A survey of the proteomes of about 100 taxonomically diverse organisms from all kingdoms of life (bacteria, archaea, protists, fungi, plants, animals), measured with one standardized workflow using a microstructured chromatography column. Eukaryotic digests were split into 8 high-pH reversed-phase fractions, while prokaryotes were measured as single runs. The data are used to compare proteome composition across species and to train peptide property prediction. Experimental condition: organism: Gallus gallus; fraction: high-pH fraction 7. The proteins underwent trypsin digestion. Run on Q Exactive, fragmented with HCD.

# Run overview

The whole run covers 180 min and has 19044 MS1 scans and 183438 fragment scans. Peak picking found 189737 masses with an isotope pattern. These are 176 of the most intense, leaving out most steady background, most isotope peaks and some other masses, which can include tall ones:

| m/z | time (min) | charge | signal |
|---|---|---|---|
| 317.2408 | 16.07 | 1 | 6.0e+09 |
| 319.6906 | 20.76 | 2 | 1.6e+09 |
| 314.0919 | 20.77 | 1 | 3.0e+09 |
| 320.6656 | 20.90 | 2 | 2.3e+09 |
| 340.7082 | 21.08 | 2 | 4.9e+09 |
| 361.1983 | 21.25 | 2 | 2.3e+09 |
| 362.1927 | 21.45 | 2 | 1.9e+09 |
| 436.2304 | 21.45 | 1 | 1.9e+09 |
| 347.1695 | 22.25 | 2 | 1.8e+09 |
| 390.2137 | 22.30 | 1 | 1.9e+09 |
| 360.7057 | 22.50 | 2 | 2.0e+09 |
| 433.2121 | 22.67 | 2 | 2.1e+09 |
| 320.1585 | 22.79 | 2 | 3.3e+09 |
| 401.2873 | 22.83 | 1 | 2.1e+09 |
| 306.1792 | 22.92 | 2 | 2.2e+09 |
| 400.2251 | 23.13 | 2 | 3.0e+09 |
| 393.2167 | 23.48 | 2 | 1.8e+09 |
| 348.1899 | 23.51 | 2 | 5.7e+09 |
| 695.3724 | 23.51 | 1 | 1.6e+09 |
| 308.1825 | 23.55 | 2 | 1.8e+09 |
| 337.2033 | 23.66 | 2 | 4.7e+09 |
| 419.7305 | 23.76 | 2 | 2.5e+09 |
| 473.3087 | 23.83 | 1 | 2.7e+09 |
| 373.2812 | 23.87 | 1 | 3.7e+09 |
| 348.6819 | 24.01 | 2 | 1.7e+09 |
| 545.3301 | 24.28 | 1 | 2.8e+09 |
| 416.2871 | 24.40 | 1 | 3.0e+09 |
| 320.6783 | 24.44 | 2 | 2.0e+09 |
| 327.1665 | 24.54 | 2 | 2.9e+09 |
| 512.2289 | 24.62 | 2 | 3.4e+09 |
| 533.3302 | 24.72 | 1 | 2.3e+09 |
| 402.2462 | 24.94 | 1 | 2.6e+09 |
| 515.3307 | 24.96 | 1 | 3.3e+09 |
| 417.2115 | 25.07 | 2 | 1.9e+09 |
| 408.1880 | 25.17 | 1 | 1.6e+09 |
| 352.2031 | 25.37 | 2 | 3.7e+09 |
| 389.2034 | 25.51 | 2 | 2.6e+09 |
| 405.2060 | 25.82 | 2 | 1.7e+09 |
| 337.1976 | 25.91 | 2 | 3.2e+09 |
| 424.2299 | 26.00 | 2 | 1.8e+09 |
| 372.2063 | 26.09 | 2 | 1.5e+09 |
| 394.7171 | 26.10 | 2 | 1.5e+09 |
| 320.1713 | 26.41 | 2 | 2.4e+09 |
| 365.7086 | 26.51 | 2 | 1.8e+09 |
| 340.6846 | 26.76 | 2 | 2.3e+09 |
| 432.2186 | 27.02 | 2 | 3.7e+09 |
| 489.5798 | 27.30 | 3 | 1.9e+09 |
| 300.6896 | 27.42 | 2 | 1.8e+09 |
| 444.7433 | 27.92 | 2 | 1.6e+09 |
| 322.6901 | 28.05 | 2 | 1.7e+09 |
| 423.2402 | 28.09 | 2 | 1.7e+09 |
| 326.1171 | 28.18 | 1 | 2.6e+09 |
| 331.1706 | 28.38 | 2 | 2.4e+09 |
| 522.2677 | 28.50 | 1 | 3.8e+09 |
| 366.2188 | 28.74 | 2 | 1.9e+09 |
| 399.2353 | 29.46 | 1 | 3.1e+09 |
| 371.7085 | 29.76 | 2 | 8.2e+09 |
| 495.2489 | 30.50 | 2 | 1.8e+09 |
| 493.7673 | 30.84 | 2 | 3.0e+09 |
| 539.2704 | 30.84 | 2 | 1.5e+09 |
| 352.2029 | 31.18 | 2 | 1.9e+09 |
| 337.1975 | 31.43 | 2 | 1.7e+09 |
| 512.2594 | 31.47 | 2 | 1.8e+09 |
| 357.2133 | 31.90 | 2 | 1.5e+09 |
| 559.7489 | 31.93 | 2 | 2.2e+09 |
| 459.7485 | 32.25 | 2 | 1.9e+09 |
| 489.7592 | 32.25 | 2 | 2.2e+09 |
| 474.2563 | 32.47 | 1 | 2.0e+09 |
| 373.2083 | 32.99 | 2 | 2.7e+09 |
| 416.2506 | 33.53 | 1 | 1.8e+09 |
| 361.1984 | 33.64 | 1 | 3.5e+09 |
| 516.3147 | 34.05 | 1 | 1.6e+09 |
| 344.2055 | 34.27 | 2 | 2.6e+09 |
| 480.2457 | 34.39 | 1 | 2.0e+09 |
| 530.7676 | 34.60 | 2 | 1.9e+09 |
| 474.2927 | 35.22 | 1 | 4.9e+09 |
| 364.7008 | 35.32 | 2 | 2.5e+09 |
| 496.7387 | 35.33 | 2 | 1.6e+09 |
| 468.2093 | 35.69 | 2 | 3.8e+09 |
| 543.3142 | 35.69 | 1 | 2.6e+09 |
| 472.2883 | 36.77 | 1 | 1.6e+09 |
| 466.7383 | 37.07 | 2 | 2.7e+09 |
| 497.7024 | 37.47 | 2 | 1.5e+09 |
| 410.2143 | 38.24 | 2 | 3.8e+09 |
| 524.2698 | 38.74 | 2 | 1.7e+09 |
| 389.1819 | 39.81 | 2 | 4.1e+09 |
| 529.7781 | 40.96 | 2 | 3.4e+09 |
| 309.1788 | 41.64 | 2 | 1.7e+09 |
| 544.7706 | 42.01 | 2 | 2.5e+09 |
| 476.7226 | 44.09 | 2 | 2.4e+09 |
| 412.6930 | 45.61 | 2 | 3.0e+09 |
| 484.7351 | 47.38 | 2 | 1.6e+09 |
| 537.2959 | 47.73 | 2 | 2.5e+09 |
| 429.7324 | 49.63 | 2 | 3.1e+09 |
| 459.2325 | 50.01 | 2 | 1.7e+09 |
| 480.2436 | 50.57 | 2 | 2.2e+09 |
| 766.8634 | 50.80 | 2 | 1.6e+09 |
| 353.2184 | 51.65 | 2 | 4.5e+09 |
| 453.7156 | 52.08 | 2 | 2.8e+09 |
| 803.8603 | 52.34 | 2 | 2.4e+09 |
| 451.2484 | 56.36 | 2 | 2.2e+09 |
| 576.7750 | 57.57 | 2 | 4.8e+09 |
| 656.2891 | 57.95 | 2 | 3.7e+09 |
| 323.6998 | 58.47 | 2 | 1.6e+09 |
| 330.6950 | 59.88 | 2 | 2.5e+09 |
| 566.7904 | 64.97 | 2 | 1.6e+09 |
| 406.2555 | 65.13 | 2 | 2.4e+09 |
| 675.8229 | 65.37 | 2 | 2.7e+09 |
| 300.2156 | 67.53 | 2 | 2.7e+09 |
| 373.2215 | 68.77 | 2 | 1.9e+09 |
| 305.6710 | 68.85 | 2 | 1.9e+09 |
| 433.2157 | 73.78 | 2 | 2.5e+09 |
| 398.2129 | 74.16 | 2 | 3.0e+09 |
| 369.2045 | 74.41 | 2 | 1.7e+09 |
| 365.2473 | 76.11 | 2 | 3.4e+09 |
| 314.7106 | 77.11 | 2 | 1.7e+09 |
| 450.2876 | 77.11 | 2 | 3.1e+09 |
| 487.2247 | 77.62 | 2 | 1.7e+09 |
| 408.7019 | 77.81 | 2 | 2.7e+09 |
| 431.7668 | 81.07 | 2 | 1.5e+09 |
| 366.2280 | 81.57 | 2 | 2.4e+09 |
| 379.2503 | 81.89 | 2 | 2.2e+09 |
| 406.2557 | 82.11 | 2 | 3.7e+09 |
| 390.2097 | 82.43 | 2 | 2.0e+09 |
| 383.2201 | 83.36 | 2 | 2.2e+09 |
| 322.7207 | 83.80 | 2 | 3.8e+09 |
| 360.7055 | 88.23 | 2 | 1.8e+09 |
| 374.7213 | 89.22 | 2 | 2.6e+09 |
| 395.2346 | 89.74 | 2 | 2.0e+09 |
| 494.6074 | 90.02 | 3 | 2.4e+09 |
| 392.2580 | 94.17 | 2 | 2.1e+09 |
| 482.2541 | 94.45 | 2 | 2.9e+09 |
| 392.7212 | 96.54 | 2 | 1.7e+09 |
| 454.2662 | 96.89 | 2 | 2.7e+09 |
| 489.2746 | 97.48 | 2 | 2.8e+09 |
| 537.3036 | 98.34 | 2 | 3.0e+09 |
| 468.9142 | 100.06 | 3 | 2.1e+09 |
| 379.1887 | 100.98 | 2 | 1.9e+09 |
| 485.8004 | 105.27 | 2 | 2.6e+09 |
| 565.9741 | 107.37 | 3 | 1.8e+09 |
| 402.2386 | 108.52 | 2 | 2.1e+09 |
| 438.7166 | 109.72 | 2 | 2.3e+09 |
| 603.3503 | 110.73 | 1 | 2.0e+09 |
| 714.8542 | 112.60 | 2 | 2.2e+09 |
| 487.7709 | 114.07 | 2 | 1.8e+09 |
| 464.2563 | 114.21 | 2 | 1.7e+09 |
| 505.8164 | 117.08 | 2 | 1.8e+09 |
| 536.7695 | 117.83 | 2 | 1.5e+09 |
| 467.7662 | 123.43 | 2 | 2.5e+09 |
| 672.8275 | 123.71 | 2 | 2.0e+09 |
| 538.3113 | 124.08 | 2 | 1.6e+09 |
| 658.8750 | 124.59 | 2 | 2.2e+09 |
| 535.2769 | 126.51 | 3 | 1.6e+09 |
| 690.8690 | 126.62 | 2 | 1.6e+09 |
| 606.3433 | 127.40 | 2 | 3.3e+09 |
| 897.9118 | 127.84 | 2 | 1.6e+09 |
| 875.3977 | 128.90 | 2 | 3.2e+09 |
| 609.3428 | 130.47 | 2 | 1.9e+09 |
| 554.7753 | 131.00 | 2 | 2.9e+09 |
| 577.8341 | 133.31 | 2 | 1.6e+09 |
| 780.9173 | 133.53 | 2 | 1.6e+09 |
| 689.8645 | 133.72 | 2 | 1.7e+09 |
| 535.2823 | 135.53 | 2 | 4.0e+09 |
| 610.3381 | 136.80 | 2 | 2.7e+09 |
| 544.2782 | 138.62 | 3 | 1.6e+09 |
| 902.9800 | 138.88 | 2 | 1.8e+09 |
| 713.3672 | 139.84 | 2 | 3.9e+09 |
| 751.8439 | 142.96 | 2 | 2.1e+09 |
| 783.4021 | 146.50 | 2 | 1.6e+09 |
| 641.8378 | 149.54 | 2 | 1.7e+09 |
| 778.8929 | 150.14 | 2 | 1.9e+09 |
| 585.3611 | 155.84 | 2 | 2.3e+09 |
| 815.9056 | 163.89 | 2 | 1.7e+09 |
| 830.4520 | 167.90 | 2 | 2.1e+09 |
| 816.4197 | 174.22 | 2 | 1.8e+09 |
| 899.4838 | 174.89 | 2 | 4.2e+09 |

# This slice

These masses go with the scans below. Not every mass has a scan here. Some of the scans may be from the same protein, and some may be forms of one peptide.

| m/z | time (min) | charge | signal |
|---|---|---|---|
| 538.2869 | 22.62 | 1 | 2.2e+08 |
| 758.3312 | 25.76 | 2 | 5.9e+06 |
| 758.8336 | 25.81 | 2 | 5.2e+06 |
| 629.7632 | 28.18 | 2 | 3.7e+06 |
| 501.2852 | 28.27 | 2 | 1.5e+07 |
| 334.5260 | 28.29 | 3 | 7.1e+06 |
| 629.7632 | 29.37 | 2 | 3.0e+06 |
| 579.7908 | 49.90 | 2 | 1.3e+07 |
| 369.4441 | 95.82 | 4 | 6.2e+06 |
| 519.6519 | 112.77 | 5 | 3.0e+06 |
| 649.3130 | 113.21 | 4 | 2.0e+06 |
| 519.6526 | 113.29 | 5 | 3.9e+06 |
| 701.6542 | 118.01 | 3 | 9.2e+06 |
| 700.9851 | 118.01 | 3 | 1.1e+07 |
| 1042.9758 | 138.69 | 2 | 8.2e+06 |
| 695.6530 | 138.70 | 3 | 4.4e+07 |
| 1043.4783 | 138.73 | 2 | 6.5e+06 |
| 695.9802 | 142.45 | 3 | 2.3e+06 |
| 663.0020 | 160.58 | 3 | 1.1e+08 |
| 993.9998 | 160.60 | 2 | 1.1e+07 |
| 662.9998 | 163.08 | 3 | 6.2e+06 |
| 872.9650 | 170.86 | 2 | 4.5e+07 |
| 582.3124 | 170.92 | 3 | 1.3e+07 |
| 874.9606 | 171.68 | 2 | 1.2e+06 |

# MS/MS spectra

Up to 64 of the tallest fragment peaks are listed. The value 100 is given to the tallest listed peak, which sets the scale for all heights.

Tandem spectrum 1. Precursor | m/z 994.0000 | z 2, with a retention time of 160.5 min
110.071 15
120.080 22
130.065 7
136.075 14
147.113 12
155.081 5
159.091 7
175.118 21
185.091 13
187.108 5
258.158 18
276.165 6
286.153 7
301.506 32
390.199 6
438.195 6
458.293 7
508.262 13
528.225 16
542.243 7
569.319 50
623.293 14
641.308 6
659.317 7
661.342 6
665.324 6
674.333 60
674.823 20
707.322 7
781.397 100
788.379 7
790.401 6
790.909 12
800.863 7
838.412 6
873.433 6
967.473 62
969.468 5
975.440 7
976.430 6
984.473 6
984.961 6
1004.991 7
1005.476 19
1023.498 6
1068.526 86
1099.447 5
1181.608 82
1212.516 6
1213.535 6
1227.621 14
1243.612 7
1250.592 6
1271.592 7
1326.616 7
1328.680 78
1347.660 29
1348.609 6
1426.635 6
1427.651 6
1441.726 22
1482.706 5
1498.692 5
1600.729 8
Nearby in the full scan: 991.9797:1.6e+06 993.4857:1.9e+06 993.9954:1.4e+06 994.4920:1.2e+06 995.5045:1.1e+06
Matched peaks:
- immonium H, 110.07
- immonium F, 120.08
- immonium W, 159.09
- y1, 175.12
- a2, 187.11
- y2-H2O, 258.16
- y2, 276.17
- b5-H2O, 528.23
- y5, 569.32
- b6-H2O, 641.31
- b6, 659.32
- y7, 781.40
- b7-H2O, 788.38
- y8, 967.47
- y9, 1068.53
- y10, 1181.61
- y11, 1328.68
Assignment: VDETTLFLTWPDGHVTR
Certainty: secure, 99%
Source protein: Trimethyllysine dioxygenase, mitochondrial (TMLHE, Q5F4B3)

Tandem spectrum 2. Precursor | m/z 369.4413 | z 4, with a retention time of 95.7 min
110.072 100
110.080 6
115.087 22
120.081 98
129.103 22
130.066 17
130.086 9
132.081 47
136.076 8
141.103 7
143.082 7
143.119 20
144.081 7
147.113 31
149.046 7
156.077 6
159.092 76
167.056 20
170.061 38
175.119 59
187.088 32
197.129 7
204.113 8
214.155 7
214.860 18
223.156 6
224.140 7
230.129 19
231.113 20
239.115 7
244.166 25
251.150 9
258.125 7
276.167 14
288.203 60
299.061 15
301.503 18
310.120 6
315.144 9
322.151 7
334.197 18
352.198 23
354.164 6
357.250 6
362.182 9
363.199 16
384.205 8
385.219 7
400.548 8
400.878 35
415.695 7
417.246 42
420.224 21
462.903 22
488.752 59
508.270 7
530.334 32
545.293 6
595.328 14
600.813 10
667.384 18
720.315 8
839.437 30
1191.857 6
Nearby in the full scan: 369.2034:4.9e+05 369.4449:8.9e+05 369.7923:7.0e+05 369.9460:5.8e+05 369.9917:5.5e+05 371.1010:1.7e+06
Matched peaks:
- immonium H, 110.07
- immonium W, 159.09
- y1, 175.12
- LH-CO internal, 223.16
- a2, 230.13
- LH internal, 251.15
- b2, 258.13
- y2, 288.20
- WQ internal, 315.14
- y5^2+, 334.20
- y3, 417.25
- y7^2+, 420.22
- y8^2+, 488.75
- y4, 530.33
- y9^2+, 545.29
- y10-NH3^2+, 600.81
- y5, 667.38
- y7, 839.44
Assignment: AWQLHGDHLELR
Certainty: probable, 90%
Source protein: Trimethyllysine dioxygenase, mitochondrial (TMLHE, Q5F4B3)

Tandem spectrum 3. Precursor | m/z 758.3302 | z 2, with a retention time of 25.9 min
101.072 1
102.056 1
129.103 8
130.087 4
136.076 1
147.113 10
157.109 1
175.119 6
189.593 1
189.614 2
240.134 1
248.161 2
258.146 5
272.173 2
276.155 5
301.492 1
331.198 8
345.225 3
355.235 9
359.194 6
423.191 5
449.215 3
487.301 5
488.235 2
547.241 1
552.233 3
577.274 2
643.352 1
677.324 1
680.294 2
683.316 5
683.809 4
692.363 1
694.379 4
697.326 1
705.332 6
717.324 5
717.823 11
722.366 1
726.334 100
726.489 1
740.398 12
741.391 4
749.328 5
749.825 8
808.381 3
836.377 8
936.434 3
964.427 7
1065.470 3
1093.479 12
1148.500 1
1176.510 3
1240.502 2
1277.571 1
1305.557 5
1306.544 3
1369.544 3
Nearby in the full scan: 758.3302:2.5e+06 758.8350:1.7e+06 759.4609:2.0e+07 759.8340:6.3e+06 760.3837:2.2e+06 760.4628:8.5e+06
Matched peaks:
- immonium Q, 101.07
- immonium E, 102.06
- y1-H2O, 129.10
- y1-NH3, 130.09
- immonium Y, 136.08
- y1, 147.11
- y2-H2O, 258.15
- y2, 276.16
- y3-CH4SO, 359.19
- y3, 423.19
- b3, 449.22
- y4-CH4SO, 488.24
- b8^2+, 547.24
- y4, 552.23
- b4, 577.27
- y5, 680.29
- b5, 705.33
- precursor-CH4SO^2+, 726.33
- precursor-H2O^2+, 749.33
- precursor-NH3^2+, 749.83
- a6, 808.38
- b6, 836.38
- a7, 936.43
- b7, 964.43
- b8, 1093.48
- b9-CH4SO, 1176.51
- b9, 1240.50
- b10-CH4SO, 1305.56
- b10, 1369.54
Assignment: RYEQQMQEM[+15.9949]EK
Certainty: secure, 99%
Source protein: Prefoldin subunit 6 (PFDN6, A0A8V0X6F4)

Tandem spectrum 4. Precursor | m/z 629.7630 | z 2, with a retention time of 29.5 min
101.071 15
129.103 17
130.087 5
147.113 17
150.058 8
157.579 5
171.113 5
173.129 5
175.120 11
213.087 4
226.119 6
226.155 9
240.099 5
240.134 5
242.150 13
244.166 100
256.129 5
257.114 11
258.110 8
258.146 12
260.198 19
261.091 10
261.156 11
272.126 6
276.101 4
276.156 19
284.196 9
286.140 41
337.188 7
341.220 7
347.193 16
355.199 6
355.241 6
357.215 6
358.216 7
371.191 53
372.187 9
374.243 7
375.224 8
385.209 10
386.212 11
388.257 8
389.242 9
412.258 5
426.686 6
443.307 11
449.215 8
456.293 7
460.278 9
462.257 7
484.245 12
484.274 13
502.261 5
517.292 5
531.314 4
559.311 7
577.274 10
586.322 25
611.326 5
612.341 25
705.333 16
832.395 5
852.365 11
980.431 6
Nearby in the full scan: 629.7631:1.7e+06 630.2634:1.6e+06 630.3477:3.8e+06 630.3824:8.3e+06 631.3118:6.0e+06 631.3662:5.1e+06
Compared with scan 3, the neutral mass is about 257.13 Da lighter. The peaks in common include that scan's b3, b4 and b5.
Matched peaks:
- immonium Q, 101.07
- y1, 150.06
- y2-H2O, 261.09
- b6^2+, 426.69
- b3, 449.22
- b4, 577.27
- b5, 705.33
- b6, 852.37
- b7, 980.43
Assignment: RYEQQM[+15.9949]QEM
Certainty: probable, 85%
Source protein: Prefoldin subunit 6 (PFDN6, A0A8V0X6F4)

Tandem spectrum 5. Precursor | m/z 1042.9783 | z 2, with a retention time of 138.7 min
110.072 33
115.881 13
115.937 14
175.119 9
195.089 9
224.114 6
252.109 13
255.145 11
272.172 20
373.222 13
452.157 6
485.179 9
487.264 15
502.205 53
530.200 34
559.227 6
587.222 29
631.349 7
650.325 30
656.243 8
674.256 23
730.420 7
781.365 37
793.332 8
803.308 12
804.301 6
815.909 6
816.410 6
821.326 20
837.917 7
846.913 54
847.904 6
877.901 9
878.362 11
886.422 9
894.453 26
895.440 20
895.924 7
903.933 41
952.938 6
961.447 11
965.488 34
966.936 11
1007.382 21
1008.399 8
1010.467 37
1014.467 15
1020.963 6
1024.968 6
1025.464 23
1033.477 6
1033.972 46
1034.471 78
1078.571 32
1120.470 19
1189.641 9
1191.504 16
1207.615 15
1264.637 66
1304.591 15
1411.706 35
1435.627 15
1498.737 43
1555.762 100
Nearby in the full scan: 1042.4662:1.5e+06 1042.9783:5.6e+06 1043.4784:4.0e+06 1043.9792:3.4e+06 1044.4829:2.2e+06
Matched peaks:
- immonium H, 110.07
- y1, 175.12
- HG internal, 195.09
- NH-CO internal, 224.11
- NH internal, 252.11
- y2-NH3, 255.15
- y2, 272.17
- y3, 373.22
- y4, 487.26
- a4, 502.21
- b4, 530.20
- a5, 559.23
- b5, 587.22
- y5, 650.33
- b6-H2O, 656.24
- b6, 674.26
- y6, 781.37
- a7, 793.33
- b7-H2O, 803.31
- b7-NH3, 804.30
- b7, 821.33
- y15^2+, 846.91
- y7, 894.45
- y16^2+, 903.93
- y17-NH3^2+, 952.94
- y17^2+, 961.45
- y8, 965.49
- b9, 1007.38
- precursor-H2O^2+, 1033.97
- precursor-NH3^2+, 1034.47
- y9, 1078.57
- b10, 1120.47
- b11, 1191.50
- y10, 1207.62
- y11, 1264.64
- b12, 1304.59
- y12, 1411.71
- b13, 1435.63
- y13, 1498.74
- y14, 1555.76
Assignment: YDNHGSFGELALMYNTPR
Certainty: secure, 99%
Source protein: cAMP-dependent protein kinase type II regulatory subunit (PRKAR2A, A0A8V0Z8R3)

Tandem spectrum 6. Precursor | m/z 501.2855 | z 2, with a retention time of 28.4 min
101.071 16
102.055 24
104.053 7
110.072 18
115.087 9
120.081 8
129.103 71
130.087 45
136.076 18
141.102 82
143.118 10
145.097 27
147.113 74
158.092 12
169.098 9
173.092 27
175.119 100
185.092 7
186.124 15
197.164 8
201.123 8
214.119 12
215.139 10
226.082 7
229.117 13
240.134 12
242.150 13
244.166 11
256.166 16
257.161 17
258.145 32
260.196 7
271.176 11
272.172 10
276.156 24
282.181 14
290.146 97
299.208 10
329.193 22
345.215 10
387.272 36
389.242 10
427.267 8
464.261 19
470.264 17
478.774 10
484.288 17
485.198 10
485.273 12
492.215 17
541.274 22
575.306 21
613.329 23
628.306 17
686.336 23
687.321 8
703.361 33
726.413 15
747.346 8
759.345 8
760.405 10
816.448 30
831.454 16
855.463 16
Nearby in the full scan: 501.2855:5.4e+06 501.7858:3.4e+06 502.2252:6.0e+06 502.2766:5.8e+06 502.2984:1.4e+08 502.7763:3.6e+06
Matched peaks:
- immonium Q, 101.07
- immonium E, 102.06
- y1-H2O, 129.10
- y1-NH3, 130.09
- y1, 147.11
- y2-H2O, 258.15
- y2, 276.16
- b2-NH3, 282.18
- b2, 299.21
- y3, 389.24
- b3, 427.27
- b4, 484.29
- y5, 575.31
- b5, 613.33
- y6-NH3, 686.34
- y6, 703.36
- b6, 726.41
- y7, 816.45
- b7, 855.46
Assignment: K[+57.0215]LQGELEK
Certainty: probable, 85%
Other contenders: [+57.0215]-KLQGELEK (outside chance, 5%)
Source protein: Prefoldin subunit 6 (PFDN6, A0A8V0X6F4)

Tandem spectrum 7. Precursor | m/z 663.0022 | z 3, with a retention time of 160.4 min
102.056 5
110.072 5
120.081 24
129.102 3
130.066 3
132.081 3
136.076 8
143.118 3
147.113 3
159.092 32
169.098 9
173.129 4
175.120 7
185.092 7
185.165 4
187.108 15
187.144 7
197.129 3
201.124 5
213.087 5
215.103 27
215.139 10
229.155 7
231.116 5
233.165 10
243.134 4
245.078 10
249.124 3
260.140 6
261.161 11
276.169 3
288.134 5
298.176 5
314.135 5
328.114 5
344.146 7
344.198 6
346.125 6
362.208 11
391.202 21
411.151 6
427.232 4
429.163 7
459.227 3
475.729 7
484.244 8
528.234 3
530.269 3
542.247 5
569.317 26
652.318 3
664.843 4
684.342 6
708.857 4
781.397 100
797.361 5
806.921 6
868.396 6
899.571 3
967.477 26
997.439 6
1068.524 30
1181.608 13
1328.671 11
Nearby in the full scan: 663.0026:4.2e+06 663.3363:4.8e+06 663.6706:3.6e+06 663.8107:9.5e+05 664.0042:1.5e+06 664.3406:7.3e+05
Same neutral mass as scan 1, at another charge and at about the same time. The peaks in common include scan 1's y1, y2, y5, y7, y8, y9, y10 and y11.
Matched peaks:
- immonium E, 102.06
- immonium H, 110.07
- immonium F, 120.08
- immonium W, 159.09
- VT-CO internal, 173.13
- y1, 175.12
- PD-CO internal, 185.09
- a2, 187.11
- TL-CO internal, 187.14
- TL-H2O internal, 197.13
- VT internal, 201.12
- PD internal, 213.09
- b2, 215.10
- TL internal, 215.14
- LF-CO internal, 233.17
- DE internal, 245.08
- TW-CO internal, 260.14
- LF internal, 261.16
- y2, 276.17
- TW internal, 288.13
- DET-H2O internal, 328.11
- b3, 344.15
- TLF-H2O internal, 344.20
- DET internal, 346.13
- TLF internal, 362.21
- y7^2+, 391.20
- y8-NH3^2+, 475.73
- y8^2+, 484.24
- b5-H2O, 528.23
- y5, 569.32
- y11^2+, 664.84
- y6, 684.34
- y7, 781.40
- y8, 967.48
- y9, 1068.52
- y10, 1181.61
- y11, 1328.67
Assignment: VDETTLFLTWPDGHVTR
Certainty: secure, 99%
Source protein: Trimethyllysine dioxygenase, mitochondrial (TMLHE, Q5F4B3)

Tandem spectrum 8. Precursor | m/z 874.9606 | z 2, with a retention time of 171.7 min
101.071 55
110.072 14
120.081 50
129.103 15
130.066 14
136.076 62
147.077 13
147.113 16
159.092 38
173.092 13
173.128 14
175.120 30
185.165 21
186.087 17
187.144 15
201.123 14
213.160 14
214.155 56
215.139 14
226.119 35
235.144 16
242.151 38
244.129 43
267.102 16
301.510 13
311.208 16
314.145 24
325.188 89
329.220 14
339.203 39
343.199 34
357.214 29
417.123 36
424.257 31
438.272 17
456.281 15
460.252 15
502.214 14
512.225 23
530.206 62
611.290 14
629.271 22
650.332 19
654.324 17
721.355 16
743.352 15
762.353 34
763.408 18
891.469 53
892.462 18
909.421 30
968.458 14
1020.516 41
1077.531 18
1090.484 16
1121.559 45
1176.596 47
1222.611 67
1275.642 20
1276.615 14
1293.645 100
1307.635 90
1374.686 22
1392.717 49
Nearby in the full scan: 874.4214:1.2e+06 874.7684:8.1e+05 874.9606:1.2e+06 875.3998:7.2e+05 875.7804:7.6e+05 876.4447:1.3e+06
Matched peaks:
- immonium W, 159.09
- y1, 175.12
- b3-H2O, 226.12
- GAL internal, 242.15
- b3, 244.13
- a4, 329.22
- b4-H2O, 339.20
- b4, 357.21
- b5-H2O, 438.27
- b5, 456.28
- y4, 460.25
- y5, 650.33
- y6, 763.41
- y8, 891.47
- y9, 1020.52
- y10, 1121.56
- y11, 1222.61
- y12-H2O, 1275.64
- y12-NH3, 1276.62
- y12, 1293.65
- y13-H2O, 1374.69
- y13, 1392.72
Assignment: AATIVATTEGALW[+3.9949]GLDR
Certainty: probable, 90%
Source protein: cAMP-dependent protein kinase type II regulatory subunit (PRKAR2A, A0A8V0Z8R3)

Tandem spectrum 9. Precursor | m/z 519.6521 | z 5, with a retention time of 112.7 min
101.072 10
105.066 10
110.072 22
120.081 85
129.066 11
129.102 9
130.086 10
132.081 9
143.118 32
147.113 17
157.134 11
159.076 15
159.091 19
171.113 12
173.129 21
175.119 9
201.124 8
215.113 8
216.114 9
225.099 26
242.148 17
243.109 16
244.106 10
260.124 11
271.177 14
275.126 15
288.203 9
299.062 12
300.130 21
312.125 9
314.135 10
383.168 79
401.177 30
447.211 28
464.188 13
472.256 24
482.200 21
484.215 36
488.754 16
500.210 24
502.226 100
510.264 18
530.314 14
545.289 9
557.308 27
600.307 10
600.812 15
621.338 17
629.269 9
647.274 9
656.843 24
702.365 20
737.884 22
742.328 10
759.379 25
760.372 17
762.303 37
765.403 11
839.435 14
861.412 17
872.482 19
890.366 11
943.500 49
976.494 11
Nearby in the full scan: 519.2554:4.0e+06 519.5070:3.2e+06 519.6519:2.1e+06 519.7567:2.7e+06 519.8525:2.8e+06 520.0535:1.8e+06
Against scan 2, the neutral mass is about 1119.49 Da heavier. Shared peaks include that scan's y1, y2, y7, y8^2+ and y9^2+.
Matched peaks:
- immonium Q, 101.07
- immonium H, 110.07
- immonium W, 159.09
- y1, 175.12
- y2-NH3, 271.18
- b2, 275.13
- y2, 288.20
- PES internal, 314.14
- b4, 447.21
- y8^2+, 488.75
- y9^2+, 545.29
- y10-NH3^2+, 600.81
- y11^2+, 702.37
- y12^2+, 737.88
- b7-H2O, 742.33
- y7, 839.44
- y14^2+, 861.41
- y8, 976.49
Assignment: HHTAPESLSC[+57.0215]AWQLHGDHLELR
Certainty: probable, 90%
Source protein: Trimethyllysine dioxygenase, mitochondrial (TMLHE, Q5F4B3)

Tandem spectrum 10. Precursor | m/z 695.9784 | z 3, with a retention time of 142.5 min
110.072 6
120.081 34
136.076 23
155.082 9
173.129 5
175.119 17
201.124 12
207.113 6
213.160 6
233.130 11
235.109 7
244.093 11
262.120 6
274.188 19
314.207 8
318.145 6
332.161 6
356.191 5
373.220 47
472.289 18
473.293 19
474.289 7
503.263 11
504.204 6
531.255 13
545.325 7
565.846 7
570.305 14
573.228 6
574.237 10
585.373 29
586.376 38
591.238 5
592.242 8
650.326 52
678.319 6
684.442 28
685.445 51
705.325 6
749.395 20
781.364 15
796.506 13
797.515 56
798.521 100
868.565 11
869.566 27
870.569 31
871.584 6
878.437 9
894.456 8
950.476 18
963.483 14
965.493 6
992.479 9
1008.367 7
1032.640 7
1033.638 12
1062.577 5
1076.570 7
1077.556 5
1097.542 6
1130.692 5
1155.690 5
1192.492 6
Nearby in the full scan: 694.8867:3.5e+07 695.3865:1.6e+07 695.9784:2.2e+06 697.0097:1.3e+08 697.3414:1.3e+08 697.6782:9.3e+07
Against scan 5, this peptide measures about 0.97 Da heavier. Shared peaks include that scan's y1, y3, y5, y6, y7 and y8. Moved by the same mass: scan 5's b9 to 1008.37, b11 to 1192.49.
Matched peaks:
- immonium H, 110.07
- immonium F, 120.08
- immonium Y, 136.08
- y1, 175.12
- y3-NH3, 356.19
- y3, 373.22
- y5, 650.33
- y6, 781.36
- y7, 894.46
- y8, 965.49
- b9, 1008.37
- b11, 1192.49
Assignment: YDN[+0.9840]HGSFGELALMYNTPR
Certainty: favoured, 70%
Source protein: cAMP-dependent protein kinase type II regulatory subunit (PRKAR2A, A0A8V0Z8R3), if the peptide is right

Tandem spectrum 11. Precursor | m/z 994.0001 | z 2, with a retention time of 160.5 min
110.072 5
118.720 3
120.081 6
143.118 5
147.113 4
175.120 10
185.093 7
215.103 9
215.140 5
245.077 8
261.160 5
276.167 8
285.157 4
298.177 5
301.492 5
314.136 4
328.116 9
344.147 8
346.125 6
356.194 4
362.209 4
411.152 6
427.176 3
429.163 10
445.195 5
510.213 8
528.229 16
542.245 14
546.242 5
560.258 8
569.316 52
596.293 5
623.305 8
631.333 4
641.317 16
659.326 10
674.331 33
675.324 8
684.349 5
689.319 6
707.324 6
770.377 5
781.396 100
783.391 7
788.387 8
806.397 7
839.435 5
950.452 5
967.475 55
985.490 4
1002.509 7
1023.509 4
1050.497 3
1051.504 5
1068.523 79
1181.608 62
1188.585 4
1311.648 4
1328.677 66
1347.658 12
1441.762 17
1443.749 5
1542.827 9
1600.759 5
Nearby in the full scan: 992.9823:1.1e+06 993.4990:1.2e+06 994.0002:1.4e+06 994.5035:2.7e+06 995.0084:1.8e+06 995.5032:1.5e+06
Same precursor as scan 1 and at about the same time. The peaks in common include scan 1's y1, y2, y5, y7, y8, y9, y10 and y11.
Matched peaks:
- immonium H, 110.07
- immonium F, 120.08
- y1, 175.12
- b2, 215.10
- TL internal, 215.14
- DE internal, 245.08
- LF internal, 261.16
- y2, 276.17
- DET-H2O internal, 328.12
- b3, 344.15
- DET internal, 346.13
- TLF internal, 362.21
- b4, 445.20
- b5-H2O, 528.23
- b5, 546.24
- y5, 569.32
- a6, 631.33
- b6-H2O, 641.32
- b6, 659.33
- y6, 684.35
- y7, 781.40
- b7-H2O, 788.39
- b7, 806.40
- y8-NH3, 950.45
- y8, 967.48
- precursor-NH3^2+, 985.49
- b9-H2O, 1002.51
- y9-NH3, 1051.50
- y9, 1068.52
- y10, 1181.61
- b10-H2O, 1188.59
- y11-NH3, 1311.65
- y11, 1328.68
- y12, 1441.76
Assignment: VDETTLFLTWPDGHVTR
Certainty: secure, 99%
Source protein: Trimethyllysine dioxygenase, mitochondrial (TMLHE, Q5F4B3)

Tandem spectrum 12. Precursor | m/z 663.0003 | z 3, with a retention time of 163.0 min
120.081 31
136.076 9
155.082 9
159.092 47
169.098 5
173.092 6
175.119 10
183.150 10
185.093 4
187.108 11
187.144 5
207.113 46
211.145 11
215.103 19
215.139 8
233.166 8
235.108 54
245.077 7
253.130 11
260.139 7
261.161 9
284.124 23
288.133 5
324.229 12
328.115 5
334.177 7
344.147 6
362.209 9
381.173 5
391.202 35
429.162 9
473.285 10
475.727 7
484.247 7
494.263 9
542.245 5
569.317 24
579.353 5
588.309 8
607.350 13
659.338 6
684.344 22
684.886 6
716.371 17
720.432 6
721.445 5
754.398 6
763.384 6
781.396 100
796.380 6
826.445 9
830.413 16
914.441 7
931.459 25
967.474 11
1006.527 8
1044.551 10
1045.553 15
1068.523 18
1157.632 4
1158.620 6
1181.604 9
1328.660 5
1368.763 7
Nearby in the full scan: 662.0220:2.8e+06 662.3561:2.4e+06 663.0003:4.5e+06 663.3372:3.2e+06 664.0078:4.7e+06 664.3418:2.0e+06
The same precursor as scan 7, but 3 min later. Shared peaks include scan 7's y5, y6, y7, y7^2+, y8, y8^2+, y9 and y10.
Matched peaks:
- immonium F, 120.08
- immonium W, 159.09
- y1, 175.12
- a2, 187.11
- TL-CO internal, 187.14
- b2, 215.10
- TL internal, 215.14
- LF-CO internal, 233.17
- DE internal, 245.08
- TW-CO internal, 260.14
- LF internal, 261.16
- TW internal, 288.13
- b3, 344.15
- TLF internal, 362.21
- y7^2+, 391.20
- y8-NH3^2+, 475.73
- y8^2+, 484.25
- y5, 569.32
- y6, 684.34
- y7-H2O, 763.38
- y7, 781.40
- y8, 967.47
- y9, 1068.52
- y10, 1181.60
Assignment: VDETTLFLTWPDGHVTR
Certainty: secure, 99%
Source protein: Trimethyllysine dioxygenase, mitochondrial (TMLHE, Q5F4B3)

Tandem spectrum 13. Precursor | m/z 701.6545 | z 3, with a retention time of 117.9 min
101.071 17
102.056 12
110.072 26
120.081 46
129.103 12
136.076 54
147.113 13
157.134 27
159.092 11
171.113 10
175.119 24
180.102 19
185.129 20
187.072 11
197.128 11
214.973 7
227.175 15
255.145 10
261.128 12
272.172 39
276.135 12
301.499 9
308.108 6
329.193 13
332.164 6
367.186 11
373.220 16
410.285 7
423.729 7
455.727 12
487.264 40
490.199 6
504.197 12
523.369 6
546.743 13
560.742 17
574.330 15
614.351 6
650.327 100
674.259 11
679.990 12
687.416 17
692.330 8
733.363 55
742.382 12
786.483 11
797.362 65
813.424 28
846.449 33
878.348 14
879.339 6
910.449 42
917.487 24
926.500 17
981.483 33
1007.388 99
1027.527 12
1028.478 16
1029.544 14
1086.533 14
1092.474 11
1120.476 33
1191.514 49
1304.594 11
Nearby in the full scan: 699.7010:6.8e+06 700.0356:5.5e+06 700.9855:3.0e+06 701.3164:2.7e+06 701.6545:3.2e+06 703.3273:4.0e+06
Matched peaks:
- immonium E, 102.06
- immonium H, 110.07
- immonium F, 120.08
- immonium Y, 136.08
- LA-CO internal, 157.13
- y1, 175.12
- LA internal, 185.13
- GE internal, 187.07
- y2-NH3, 255.15
- LM[+15.9949] internal, 261.13
- y2, 272.17
- ALM[+15.9949] internal, 332.16
- y3, 373.22
- y7-CH4SO^2+, 423.73
- y7^2+, 455.73
- y4, 487.26
- b9^2+, 504.20
- b10^2+, 560.74
- y5, 650.33
- b6, 674.26
- y6-CH4SO, 733.36
- y6, 797.36
- y7-CH4SO, 846.45
- b8, 878.35
- y7, 910.45
- y8-CH4SO, 917.49
- y8, 981.48
- b9, 1007.39
- a10, 1092.47
- b10, 1120.48
- b11, 1191.51
- b12, 1304.59
Assignment: YDNHGSFGELALM[+15.9949]YNTPR via the M+2 peak
Certainty: secure, 99%
Source protein: cAMP-dependent protein kinase type II regulatory subunit (PRKAR2A, A0A8V0Z8R3)

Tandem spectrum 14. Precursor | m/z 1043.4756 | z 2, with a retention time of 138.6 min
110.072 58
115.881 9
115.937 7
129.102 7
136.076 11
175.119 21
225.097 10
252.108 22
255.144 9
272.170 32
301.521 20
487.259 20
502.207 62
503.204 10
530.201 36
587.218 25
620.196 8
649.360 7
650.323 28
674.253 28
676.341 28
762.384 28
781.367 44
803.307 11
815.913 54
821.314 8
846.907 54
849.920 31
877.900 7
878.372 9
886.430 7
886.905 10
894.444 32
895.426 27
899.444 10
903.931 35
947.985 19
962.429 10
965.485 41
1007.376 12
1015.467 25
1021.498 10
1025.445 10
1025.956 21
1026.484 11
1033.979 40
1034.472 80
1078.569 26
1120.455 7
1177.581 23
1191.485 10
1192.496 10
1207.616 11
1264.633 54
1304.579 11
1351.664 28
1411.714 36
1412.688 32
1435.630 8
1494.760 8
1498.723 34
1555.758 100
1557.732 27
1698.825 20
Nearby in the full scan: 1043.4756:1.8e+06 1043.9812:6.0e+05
Matched peaks:
- immonium H, 110.07
- immonium Y, 136.08
- y1, 175.12
- NH internal, 252.11
- y2-NH3, 255.14
- y2, 272.17
- y4, 487.26
- b4, 530.20
- b5, 587.22
- y5, 650.32
- b6, 674.25
- y6, 781.37
- b7-H2O, 803.31
- b7, 821.31
- y15^2+, 846.91
- y7, 894.44
- y16-NH3^2+, 895.43
- y16^2+, 903.93
- y8, 965.49
- b9, 1007.38
- precursor-H2O^2+, 1033.98
- precursor-NH3^2+, 1034.47
- y9, 1078.57
- b10, 1120.46
- b11, 1191.49
- b11 M+1, 1192.50
- y10, 1207.62
- y11, 1264.63
- b12, 1304.58
- y12, 1411.71
- b13, 1435.63
- y13, 1498.72
- y14, 1555.76
Assignment: YDNHGSFGELALMYNTPR via the M+1 peak
Certainty: secure, 99%
Source protein: cAMP-dependent protein kinase type II regulatory subunit (PRKAR2A, A0A8V0Z8R3)

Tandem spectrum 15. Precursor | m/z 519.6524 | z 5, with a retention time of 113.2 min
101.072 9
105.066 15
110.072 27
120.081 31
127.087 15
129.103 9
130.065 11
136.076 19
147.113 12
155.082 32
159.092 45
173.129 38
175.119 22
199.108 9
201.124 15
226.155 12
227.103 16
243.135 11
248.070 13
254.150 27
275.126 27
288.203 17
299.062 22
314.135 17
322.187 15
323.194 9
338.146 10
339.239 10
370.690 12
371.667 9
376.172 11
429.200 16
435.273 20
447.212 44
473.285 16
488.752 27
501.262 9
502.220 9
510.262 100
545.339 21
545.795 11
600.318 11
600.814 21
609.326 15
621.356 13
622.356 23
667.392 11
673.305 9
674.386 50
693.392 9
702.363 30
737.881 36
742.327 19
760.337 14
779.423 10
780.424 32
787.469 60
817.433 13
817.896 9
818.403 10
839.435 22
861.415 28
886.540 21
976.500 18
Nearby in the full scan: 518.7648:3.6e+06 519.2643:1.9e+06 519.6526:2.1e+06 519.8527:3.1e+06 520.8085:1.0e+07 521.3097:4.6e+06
Same precursor as scan 9. Recurring here: that scan's y1, y2, y7, y8, y8^2+, y11^2+, y12^2+ and y14^2+.
Matched peaks:
- immonium Q, 101.07
- immonium H, 110.07
- immonium W, 159.09
- y1, 175.12
- b2, 275.13
- y2, 288.20
- PES internal, 314.14
- b7-H2O^2+, 371.67
- b3, 376.17
- b4-H2O, 429.20
- b4, 447.21
- y8^2+, 488.75
- y10-H2O^2+, 600.32
- y10-NH3^2+, 600.81
- y10^2+, 609.33
- y5, 667.39
- b6, 673.31
- y11^2+, 702.36
- y12^2+, 737.88
- b7-H2O, 742.33
- b7, 760.34
- y13^2+, 817.90
- y13^2+ M+1, 818.40
- y7, 839.44
- y14^2+, 861.42
- y8, 976.50
Assignment: HHTAPESLSC[+57.0215]AWQLHGDHLELR
Certainty: secure, 99%
Source protein: Trimethyllysine dioxygenase, mitochondrial (TMLHE, Q5F4B3)

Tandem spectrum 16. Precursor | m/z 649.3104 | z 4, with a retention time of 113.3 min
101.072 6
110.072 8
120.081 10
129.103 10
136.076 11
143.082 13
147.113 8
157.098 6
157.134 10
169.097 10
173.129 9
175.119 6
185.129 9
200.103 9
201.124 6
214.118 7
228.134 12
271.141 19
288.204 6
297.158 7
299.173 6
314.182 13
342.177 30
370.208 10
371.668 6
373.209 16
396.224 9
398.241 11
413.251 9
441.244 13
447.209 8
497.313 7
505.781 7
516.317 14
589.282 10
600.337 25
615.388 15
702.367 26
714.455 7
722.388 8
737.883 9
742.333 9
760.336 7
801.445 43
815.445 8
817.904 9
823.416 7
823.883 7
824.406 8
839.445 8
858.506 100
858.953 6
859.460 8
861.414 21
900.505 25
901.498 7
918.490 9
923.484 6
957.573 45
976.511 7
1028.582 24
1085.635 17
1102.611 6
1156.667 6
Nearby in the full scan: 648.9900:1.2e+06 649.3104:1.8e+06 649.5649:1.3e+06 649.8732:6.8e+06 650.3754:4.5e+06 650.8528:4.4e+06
Same neutral mass as scan 9, at another charge. Recurring here: scan 9's b4, y1, y2, y7, y8, y11^2+, y12^2+ and y14^2+.
Matched peaks:
- immonium Q, 101.07
- immonium H, 110.07
- y1, 175.12
- y2, 288.20
- b7-H2O^2+, 371.67
- b4, 447.21
- y11^2+, 702.37
- y12^2+, 737.88
- b7-H2O, 742.33
- b7, 760.34
- y13^2+, 817.90
- y7, 839.45
- y14^2+, 861.41
- y8, 976.51
Assignment: HHTAPESLSC[+57.0215]AWQLHGDHLELR
Certainty: probable, 90%
Source protein: Trimethyllysine dioxygenase, mitochondrial (TMLHE, Q5F4B3)

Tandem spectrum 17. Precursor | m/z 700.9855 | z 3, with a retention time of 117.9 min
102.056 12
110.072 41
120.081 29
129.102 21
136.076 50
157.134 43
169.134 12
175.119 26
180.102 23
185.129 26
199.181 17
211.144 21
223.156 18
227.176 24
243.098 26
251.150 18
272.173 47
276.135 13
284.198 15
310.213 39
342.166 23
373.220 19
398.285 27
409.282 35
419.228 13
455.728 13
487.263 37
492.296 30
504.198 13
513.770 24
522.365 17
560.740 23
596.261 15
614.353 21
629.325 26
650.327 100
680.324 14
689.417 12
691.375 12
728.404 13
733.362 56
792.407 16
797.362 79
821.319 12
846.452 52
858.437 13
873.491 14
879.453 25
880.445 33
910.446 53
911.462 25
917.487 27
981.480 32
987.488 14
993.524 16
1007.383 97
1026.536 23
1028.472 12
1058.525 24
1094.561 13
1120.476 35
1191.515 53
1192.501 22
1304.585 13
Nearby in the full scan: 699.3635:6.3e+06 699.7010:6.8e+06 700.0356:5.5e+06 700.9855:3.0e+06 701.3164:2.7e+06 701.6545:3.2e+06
Against scan 5, the neutral mass is about 15.99 Da heavier. The peaks in common include scan 5's b10, b11, b12, y1, y2, y3, y4 and y5. Shifted by that mass: that scan's y6 to 797.36, y7 to 910.45, y8 to 981.48, y9 to 1094.56.
Matched peaks:
- immonium E, 102.06
- immonium H, 110.07
- immonium F, 120.08
- immonium Y, 136.08
- LA-CO internal, 157.13
- y1, 175.12
- LA internal, 185.13
- y2, 272.17
- y3, 373.22
- y7^2+, 455.73
- y4, 487.26
- b9^2+, 504.20
- b10^2+, 560.74
- b11^2+, 596.26
- y5, 650.33
- y6-CH4SO, 733.36
- y6, 797.36
- b7, 821.32
- y7-CH4SO, 846.45
- y7, 910.45
- y8-CH4SO, 917.49
- y8, 981.48
- b9, 1007.38
- y9, 1094.56
- b10, 1120.48
- b11, 1191.52
- b12, 1304.59
Assignment: YDNHGSFGELALM[+15.9949]YNTPR
Certainty: secure, 99%
Source protein: cAMP-dependent protein kinase type II regulatory subunit (PRKAR2A, A0A8V0Z8R3)

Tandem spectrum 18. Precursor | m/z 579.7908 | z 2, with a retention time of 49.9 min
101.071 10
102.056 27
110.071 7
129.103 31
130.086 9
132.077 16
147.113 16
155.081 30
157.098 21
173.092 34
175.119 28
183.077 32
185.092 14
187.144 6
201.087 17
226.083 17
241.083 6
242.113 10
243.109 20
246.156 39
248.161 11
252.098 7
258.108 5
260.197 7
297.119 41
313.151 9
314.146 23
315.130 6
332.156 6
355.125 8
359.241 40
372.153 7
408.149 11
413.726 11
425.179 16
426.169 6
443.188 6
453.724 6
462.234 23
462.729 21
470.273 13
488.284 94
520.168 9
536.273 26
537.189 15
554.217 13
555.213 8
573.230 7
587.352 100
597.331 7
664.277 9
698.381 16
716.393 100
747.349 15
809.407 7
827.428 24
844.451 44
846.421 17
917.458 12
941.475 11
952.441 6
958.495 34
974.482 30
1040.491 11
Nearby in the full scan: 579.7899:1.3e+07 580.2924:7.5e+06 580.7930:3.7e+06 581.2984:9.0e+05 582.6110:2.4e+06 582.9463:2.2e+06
Matched peaks:
- immonium Q, 101.07
- a1, 102.06
- a2, 173.09
- y1, 175.12
- b2-H2O, 183.08
- b2, 201.09
- NQ internal, 243.11
- y2, 246.16
- QE internal, 258.11
- b3-H2O, 297.12
- ANQ internal, 314.15
- b3, 315.13
- y3, 359.24
- NQE internal, 372.15
- y7-H2O^2+, 413.73
- b4-H2O, 425.18
- b4, 443.19
- y4-H2O, 470.27
- y4, 488.28
- b5-H2O, 554.22
- y5, 587.35
- y6-H2O, 698.38
- y6, 716.39
- y7-NH3, 827.43
- y7, 844.45
- y8-NH3, 941.48
- y8, 958.50
Assignment: EANQEVEIAR
Certainty: secure, 99%
Source protein: cAMP-dependent protein kinase type II regulatory subunit (PRKAR2A, A0A8V0Z8R3)
Apparently also in the isolation window: SPGAVNDEELK (2+), giving y1 147.11, b2 185.09, b3 242.11, y2 260.20, b4 313.15, y6 747.35, y7 846.42, y8 917.46, y9 974.48

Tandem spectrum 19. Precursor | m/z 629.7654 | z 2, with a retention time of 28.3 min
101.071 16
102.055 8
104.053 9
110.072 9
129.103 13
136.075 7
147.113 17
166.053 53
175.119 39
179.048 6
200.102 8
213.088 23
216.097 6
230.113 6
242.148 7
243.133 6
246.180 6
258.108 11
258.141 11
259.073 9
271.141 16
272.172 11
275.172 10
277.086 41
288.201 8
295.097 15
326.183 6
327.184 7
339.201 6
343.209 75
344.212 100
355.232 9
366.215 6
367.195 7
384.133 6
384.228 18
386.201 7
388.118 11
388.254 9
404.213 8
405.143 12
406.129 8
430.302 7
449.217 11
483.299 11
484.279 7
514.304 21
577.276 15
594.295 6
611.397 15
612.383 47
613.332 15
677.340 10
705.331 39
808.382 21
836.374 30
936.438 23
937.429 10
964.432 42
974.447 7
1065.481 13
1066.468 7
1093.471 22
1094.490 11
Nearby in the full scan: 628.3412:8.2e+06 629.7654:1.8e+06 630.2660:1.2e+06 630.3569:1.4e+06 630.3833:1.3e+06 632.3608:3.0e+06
Same precursor as scan 4. A modification may sit on another residue here, which would move the fragments between the two sites. Recurring here: that scan's b3, b4 and b5.
Matched peaks:
- immonium Q, 101.07
- immonium E, 102.06
- immonium M, 104.05
- immonium Y, 136.08
- y1, 166.05
- y2-H2O, 277.09
- y2, 295.10
- y3-H2O, 405.14
- y3-NH3, 406.13
- b3, 449.22
- b4, 577.28
- a5, 677.34
- b5, 705.33
- a6, 808.38
- b6, 836.37
- a7, 936.44
- b7, 964.43
- a8, 1065.48
- b8, 1093.47
Assignment: RYEQQMQEM[+15.9949]
Certainty: secure, 99%
Source protein: Prefoldin subunit 6 (PFDN6, A0A8V0X6F4)

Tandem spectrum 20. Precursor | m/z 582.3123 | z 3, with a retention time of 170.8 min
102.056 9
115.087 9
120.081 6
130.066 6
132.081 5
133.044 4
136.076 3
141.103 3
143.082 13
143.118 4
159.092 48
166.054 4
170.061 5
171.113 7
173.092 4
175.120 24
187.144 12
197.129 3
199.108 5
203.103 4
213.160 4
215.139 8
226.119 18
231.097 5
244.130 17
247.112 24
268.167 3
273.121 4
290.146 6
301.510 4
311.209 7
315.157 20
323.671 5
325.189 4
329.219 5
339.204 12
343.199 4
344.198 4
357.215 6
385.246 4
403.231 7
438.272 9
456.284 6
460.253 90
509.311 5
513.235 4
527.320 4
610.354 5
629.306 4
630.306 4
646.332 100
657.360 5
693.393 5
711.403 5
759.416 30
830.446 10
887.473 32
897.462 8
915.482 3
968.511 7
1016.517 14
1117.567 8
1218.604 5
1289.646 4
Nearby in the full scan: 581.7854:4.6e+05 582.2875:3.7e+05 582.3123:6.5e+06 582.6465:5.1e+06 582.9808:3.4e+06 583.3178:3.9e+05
Compared with scan 8, the neutral mass is about 3.99 Da lighter. Recurring here: scan 8's b3, b4, b5, y1 and y4. Shifted by that mass: that scan's y5 to 646.33, y6 to 759.42, y8 to 887.47, y9 to 1016.52, y10 to 1117.57.
Matched peaks:
- immonium E, 102.06
- a2, 115.09
- b2, 143.08
- VA-CO internal, 143.12
- immonium W, 159.09
- VA internal, 171.11
- AT internal, 173.09
- y1, 175.12
- TI-CO internal, 187.14
- TI-H2O internal, 197.13
- TT internal, 203.10
- IV internal, 213.16
- TI internal, 215.14
- b3-H2O, 226.12
- TE internal, 231.10
- b3, 244.13
- y2-NH3, 273.12
- y2, 290.15
- y5-NH3^2+, 315.16
- y5^2+, 323.67
- a4, 329.22
- b4-H2O, 339.20
- b4, 357.22
- ATIV internal, 385.25
- y3, 403.23
- b5-H2O, 438.27
- b5, 456.28
- y4, 460.25
- b6-H2O, 509.31
- b6, 527.32
- b7-H2O, 610.35
- y5-NH3, 629.31
- y5, 646.33
- b8-H2O, 711.40
- y6, 759.42
- y7, 830.45
- y8, 887.47
- b10-H2O, 897.46
- b10, 915.48
- b11-H2O, 968.51
- y9, 1016.52
- y10, 1117.57
- y11, 1218.60
- y12, 1289.65
Assignment: AATIVATTEGALWGLDR
Certainty: secure, 99%
Source protein: cAMP-dependent protein kinase type II regulatory subunit (PRKAR2A, A0A8V0Z8R3)

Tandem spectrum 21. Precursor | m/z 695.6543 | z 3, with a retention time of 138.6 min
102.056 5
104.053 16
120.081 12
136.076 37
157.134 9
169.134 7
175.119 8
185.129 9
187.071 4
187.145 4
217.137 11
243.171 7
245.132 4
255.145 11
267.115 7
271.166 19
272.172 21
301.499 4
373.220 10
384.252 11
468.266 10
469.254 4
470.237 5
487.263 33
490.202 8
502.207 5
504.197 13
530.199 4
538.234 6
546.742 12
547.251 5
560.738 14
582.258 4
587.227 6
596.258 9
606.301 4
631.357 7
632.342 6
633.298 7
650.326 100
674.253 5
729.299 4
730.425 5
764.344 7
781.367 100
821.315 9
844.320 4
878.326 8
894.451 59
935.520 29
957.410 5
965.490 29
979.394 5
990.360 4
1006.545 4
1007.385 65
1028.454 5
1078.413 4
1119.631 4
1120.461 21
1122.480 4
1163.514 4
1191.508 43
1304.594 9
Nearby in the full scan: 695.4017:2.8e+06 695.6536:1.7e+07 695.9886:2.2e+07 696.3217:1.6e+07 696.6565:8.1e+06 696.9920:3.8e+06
The same neutral mass as scan 5, at another charge and at about the same time. Recurring here: scan 5's y1, y2, y3, y4, y5, y6, y7 and y8.
Matched peaks:
- immonium E, 102.06
- immonium M, 104.05
- immonium F, 120.08
- immonium Y, 136.08
- LA-CO internal, 157.13
- y1, 175.12
- LA internal, 185.13
- GE internal, 187.07
- LM-CO internal, 217.14
- LM internal, 245.13
- y2-NH3, 255.15
- y2, 272.17
- y3, 373.22
- y4-H2O, 469.25
- y4-NH3, 470.24
- y4, 487.26
- a4, 502.21
- b9^2+, 504.20
- b4, 530.20
- b10^2+, 560.74
- b11^2+, 596.26
- y5-NH3, 633.30
- y5, 650.33
- b6, 674.25
- y6-NH3, 764.34
- y6, 781.37
- b7, 821.32
- y7, 894.45
- y8, 965.49
- a9, 979.39
- b9-NH3, 990.36
- b9, 1007.39
- b10, 1120.46
- a11, 1163.51
- b11, 1191.51
- b12, 1304.59
Assignment: YDNHGSFGELALMYNTPR
Certainty: secure, 99%
Source protein: cAMP-dependent protein kinase type II regulatory subunit (PRKAR2A, A0A8V0Z8R3)

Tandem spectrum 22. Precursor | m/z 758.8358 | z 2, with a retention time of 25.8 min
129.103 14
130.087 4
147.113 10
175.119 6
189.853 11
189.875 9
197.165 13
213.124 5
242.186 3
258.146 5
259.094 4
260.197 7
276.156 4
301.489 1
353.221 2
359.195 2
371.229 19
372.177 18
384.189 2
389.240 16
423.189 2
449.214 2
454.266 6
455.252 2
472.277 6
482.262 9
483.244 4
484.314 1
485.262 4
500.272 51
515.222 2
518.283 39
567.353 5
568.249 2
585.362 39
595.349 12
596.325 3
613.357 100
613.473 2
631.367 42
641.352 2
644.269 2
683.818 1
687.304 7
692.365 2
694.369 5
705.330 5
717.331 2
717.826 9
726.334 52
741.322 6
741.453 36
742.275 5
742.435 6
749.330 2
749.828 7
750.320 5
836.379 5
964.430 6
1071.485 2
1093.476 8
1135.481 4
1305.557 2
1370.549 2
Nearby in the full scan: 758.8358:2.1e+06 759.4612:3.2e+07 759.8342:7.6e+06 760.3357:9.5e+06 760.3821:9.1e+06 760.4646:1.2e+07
Matched peaks:
- y1-H2O, 129.10
- y1-NH3, 130.09
- y1, 147.11
- y2-H2O, 258.15
- y2, 276.16
- y3-CH4SO, 359.20
- y3, 423.19
- b3, 449.21
- b5, 705.33
- precursor-CH4SO^2+, 726.33
- precursor-H2O^2+, 749.33
- precursor-NH3^2+, 749.83
- b6, 836.38
- b7, 964.43
- b8, 1093.48
- b10-CH4SO, 1305.56
Assignment: RYEQQMQEM[+15.9949]EK via the M+1 peak
Certainty: probable, 90%
Source protein: Prefoldin subunit 6 (PFDN6, A0A8V0X6F4)

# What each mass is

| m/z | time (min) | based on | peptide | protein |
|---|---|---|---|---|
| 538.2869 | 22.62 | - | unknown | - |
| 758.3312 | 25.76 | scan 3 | RYEQQMQEM[+15.9949]EK | PFDN6 |
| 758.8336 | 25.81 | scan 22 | RYEQQMQEM[+15.9949]EK via the M+1 peak | PFDN6 |
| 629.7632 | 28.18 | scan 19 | RYEQQMQEM[+15.9949] | PFDN6 |
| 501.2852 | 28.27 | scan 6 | K[+57.0215]LQGELEK (site uncertain) | PFDN6 |
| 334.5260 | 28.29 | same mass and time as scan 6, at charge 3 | K[+57.0215]LQGELEK (site uncertain) | PFDN6 |
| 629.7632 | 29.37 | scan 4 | RYEQQM[+15.9949]QEM | PFDN6 |
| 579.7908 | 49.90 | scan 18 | EANQEVEIAR | PRKAR2A |
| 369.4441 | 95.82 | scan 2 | AWQLHGDHLELR | TMLHE |
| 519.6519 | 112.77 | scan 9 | HHTAPESLSC[+57.0215]AWQLHGDHLELR | TMLHE |
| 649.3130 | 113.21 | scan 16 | HHTAPESLSC[+57.0215]AWQLHGDHLELR | TMLHE |
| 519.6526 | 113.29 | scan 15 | HHTAPESLSC[+57.0215]AWQLHGDHLELR | TMLHE |
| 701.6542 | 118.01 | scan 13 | YDNHGSFGELALM[+15.9949]YNTPR via the M+2 peak | PRKAR2A |
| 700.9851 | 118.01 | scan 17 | YDNHGSFGELALM[+15.9949]YNTPR | PRKAR2A |
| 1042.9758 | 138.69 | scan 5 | YDNHGSFGELALMYNTPR | PRKAR2A |
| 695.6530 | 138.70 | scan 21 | YDNHGSFGELALMYNTPR | PRKAR2A |
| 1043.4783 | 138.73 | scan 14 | YDNHGSFGELALMYNTPR via the M+1 peak | PRKAR2A |
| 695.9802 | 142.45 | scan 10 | YDN[+0.9840]HGSFGELALMYNTPR (uncertain) | PRKAR2A, if the peptide is right |
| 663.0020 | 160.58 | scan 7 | VDETTLFLTWPDGHVTR | TMLHE |
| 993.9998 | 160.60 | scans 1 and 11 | VDETTLFLTWPDGHVTR | TMLHE |
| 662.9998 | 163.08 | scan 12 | VDETTLFLTWPDGHVTR | TMLHE |
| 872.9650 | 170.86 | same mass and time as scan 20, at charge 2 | AATIVATTEGALWGLDR | PRKAR2A |
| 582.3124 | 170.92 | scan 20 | AATIVATTEGALWGLDR | PRKAR2A |
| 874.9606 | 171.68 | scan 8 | AATIVATTEGALW[+3.9949]GLDR | PRKAR2A |

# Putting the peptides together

- Scans 1, 2, 7, 9, 11, 12, 15 and 16: 3 peptides of Trimethyllysine dioxygenase, mitochondrial (TMLHE, Q5F4B3). These scans cover residues 39-60 and 108-124 of its 418 residues.
- Scans 3, 4, 6, 19 and 22: 3 peptides of Prefoldin subunit 6 (PFDN6, A0A8V0X6F4). These scans cover residues 44-51 and 125-135 of its 158 residues.
- Scans 5, 8, 13, 14, 17, 18, 20 and 21: 3 peptides of cAMP-dependent protein kinase type II regulatory subunit (PRKAR2A, A0A8V0Z8R3). These scans cover residues 197-231 and 316-325 of its 389 residues. Scan 10 may belong here too.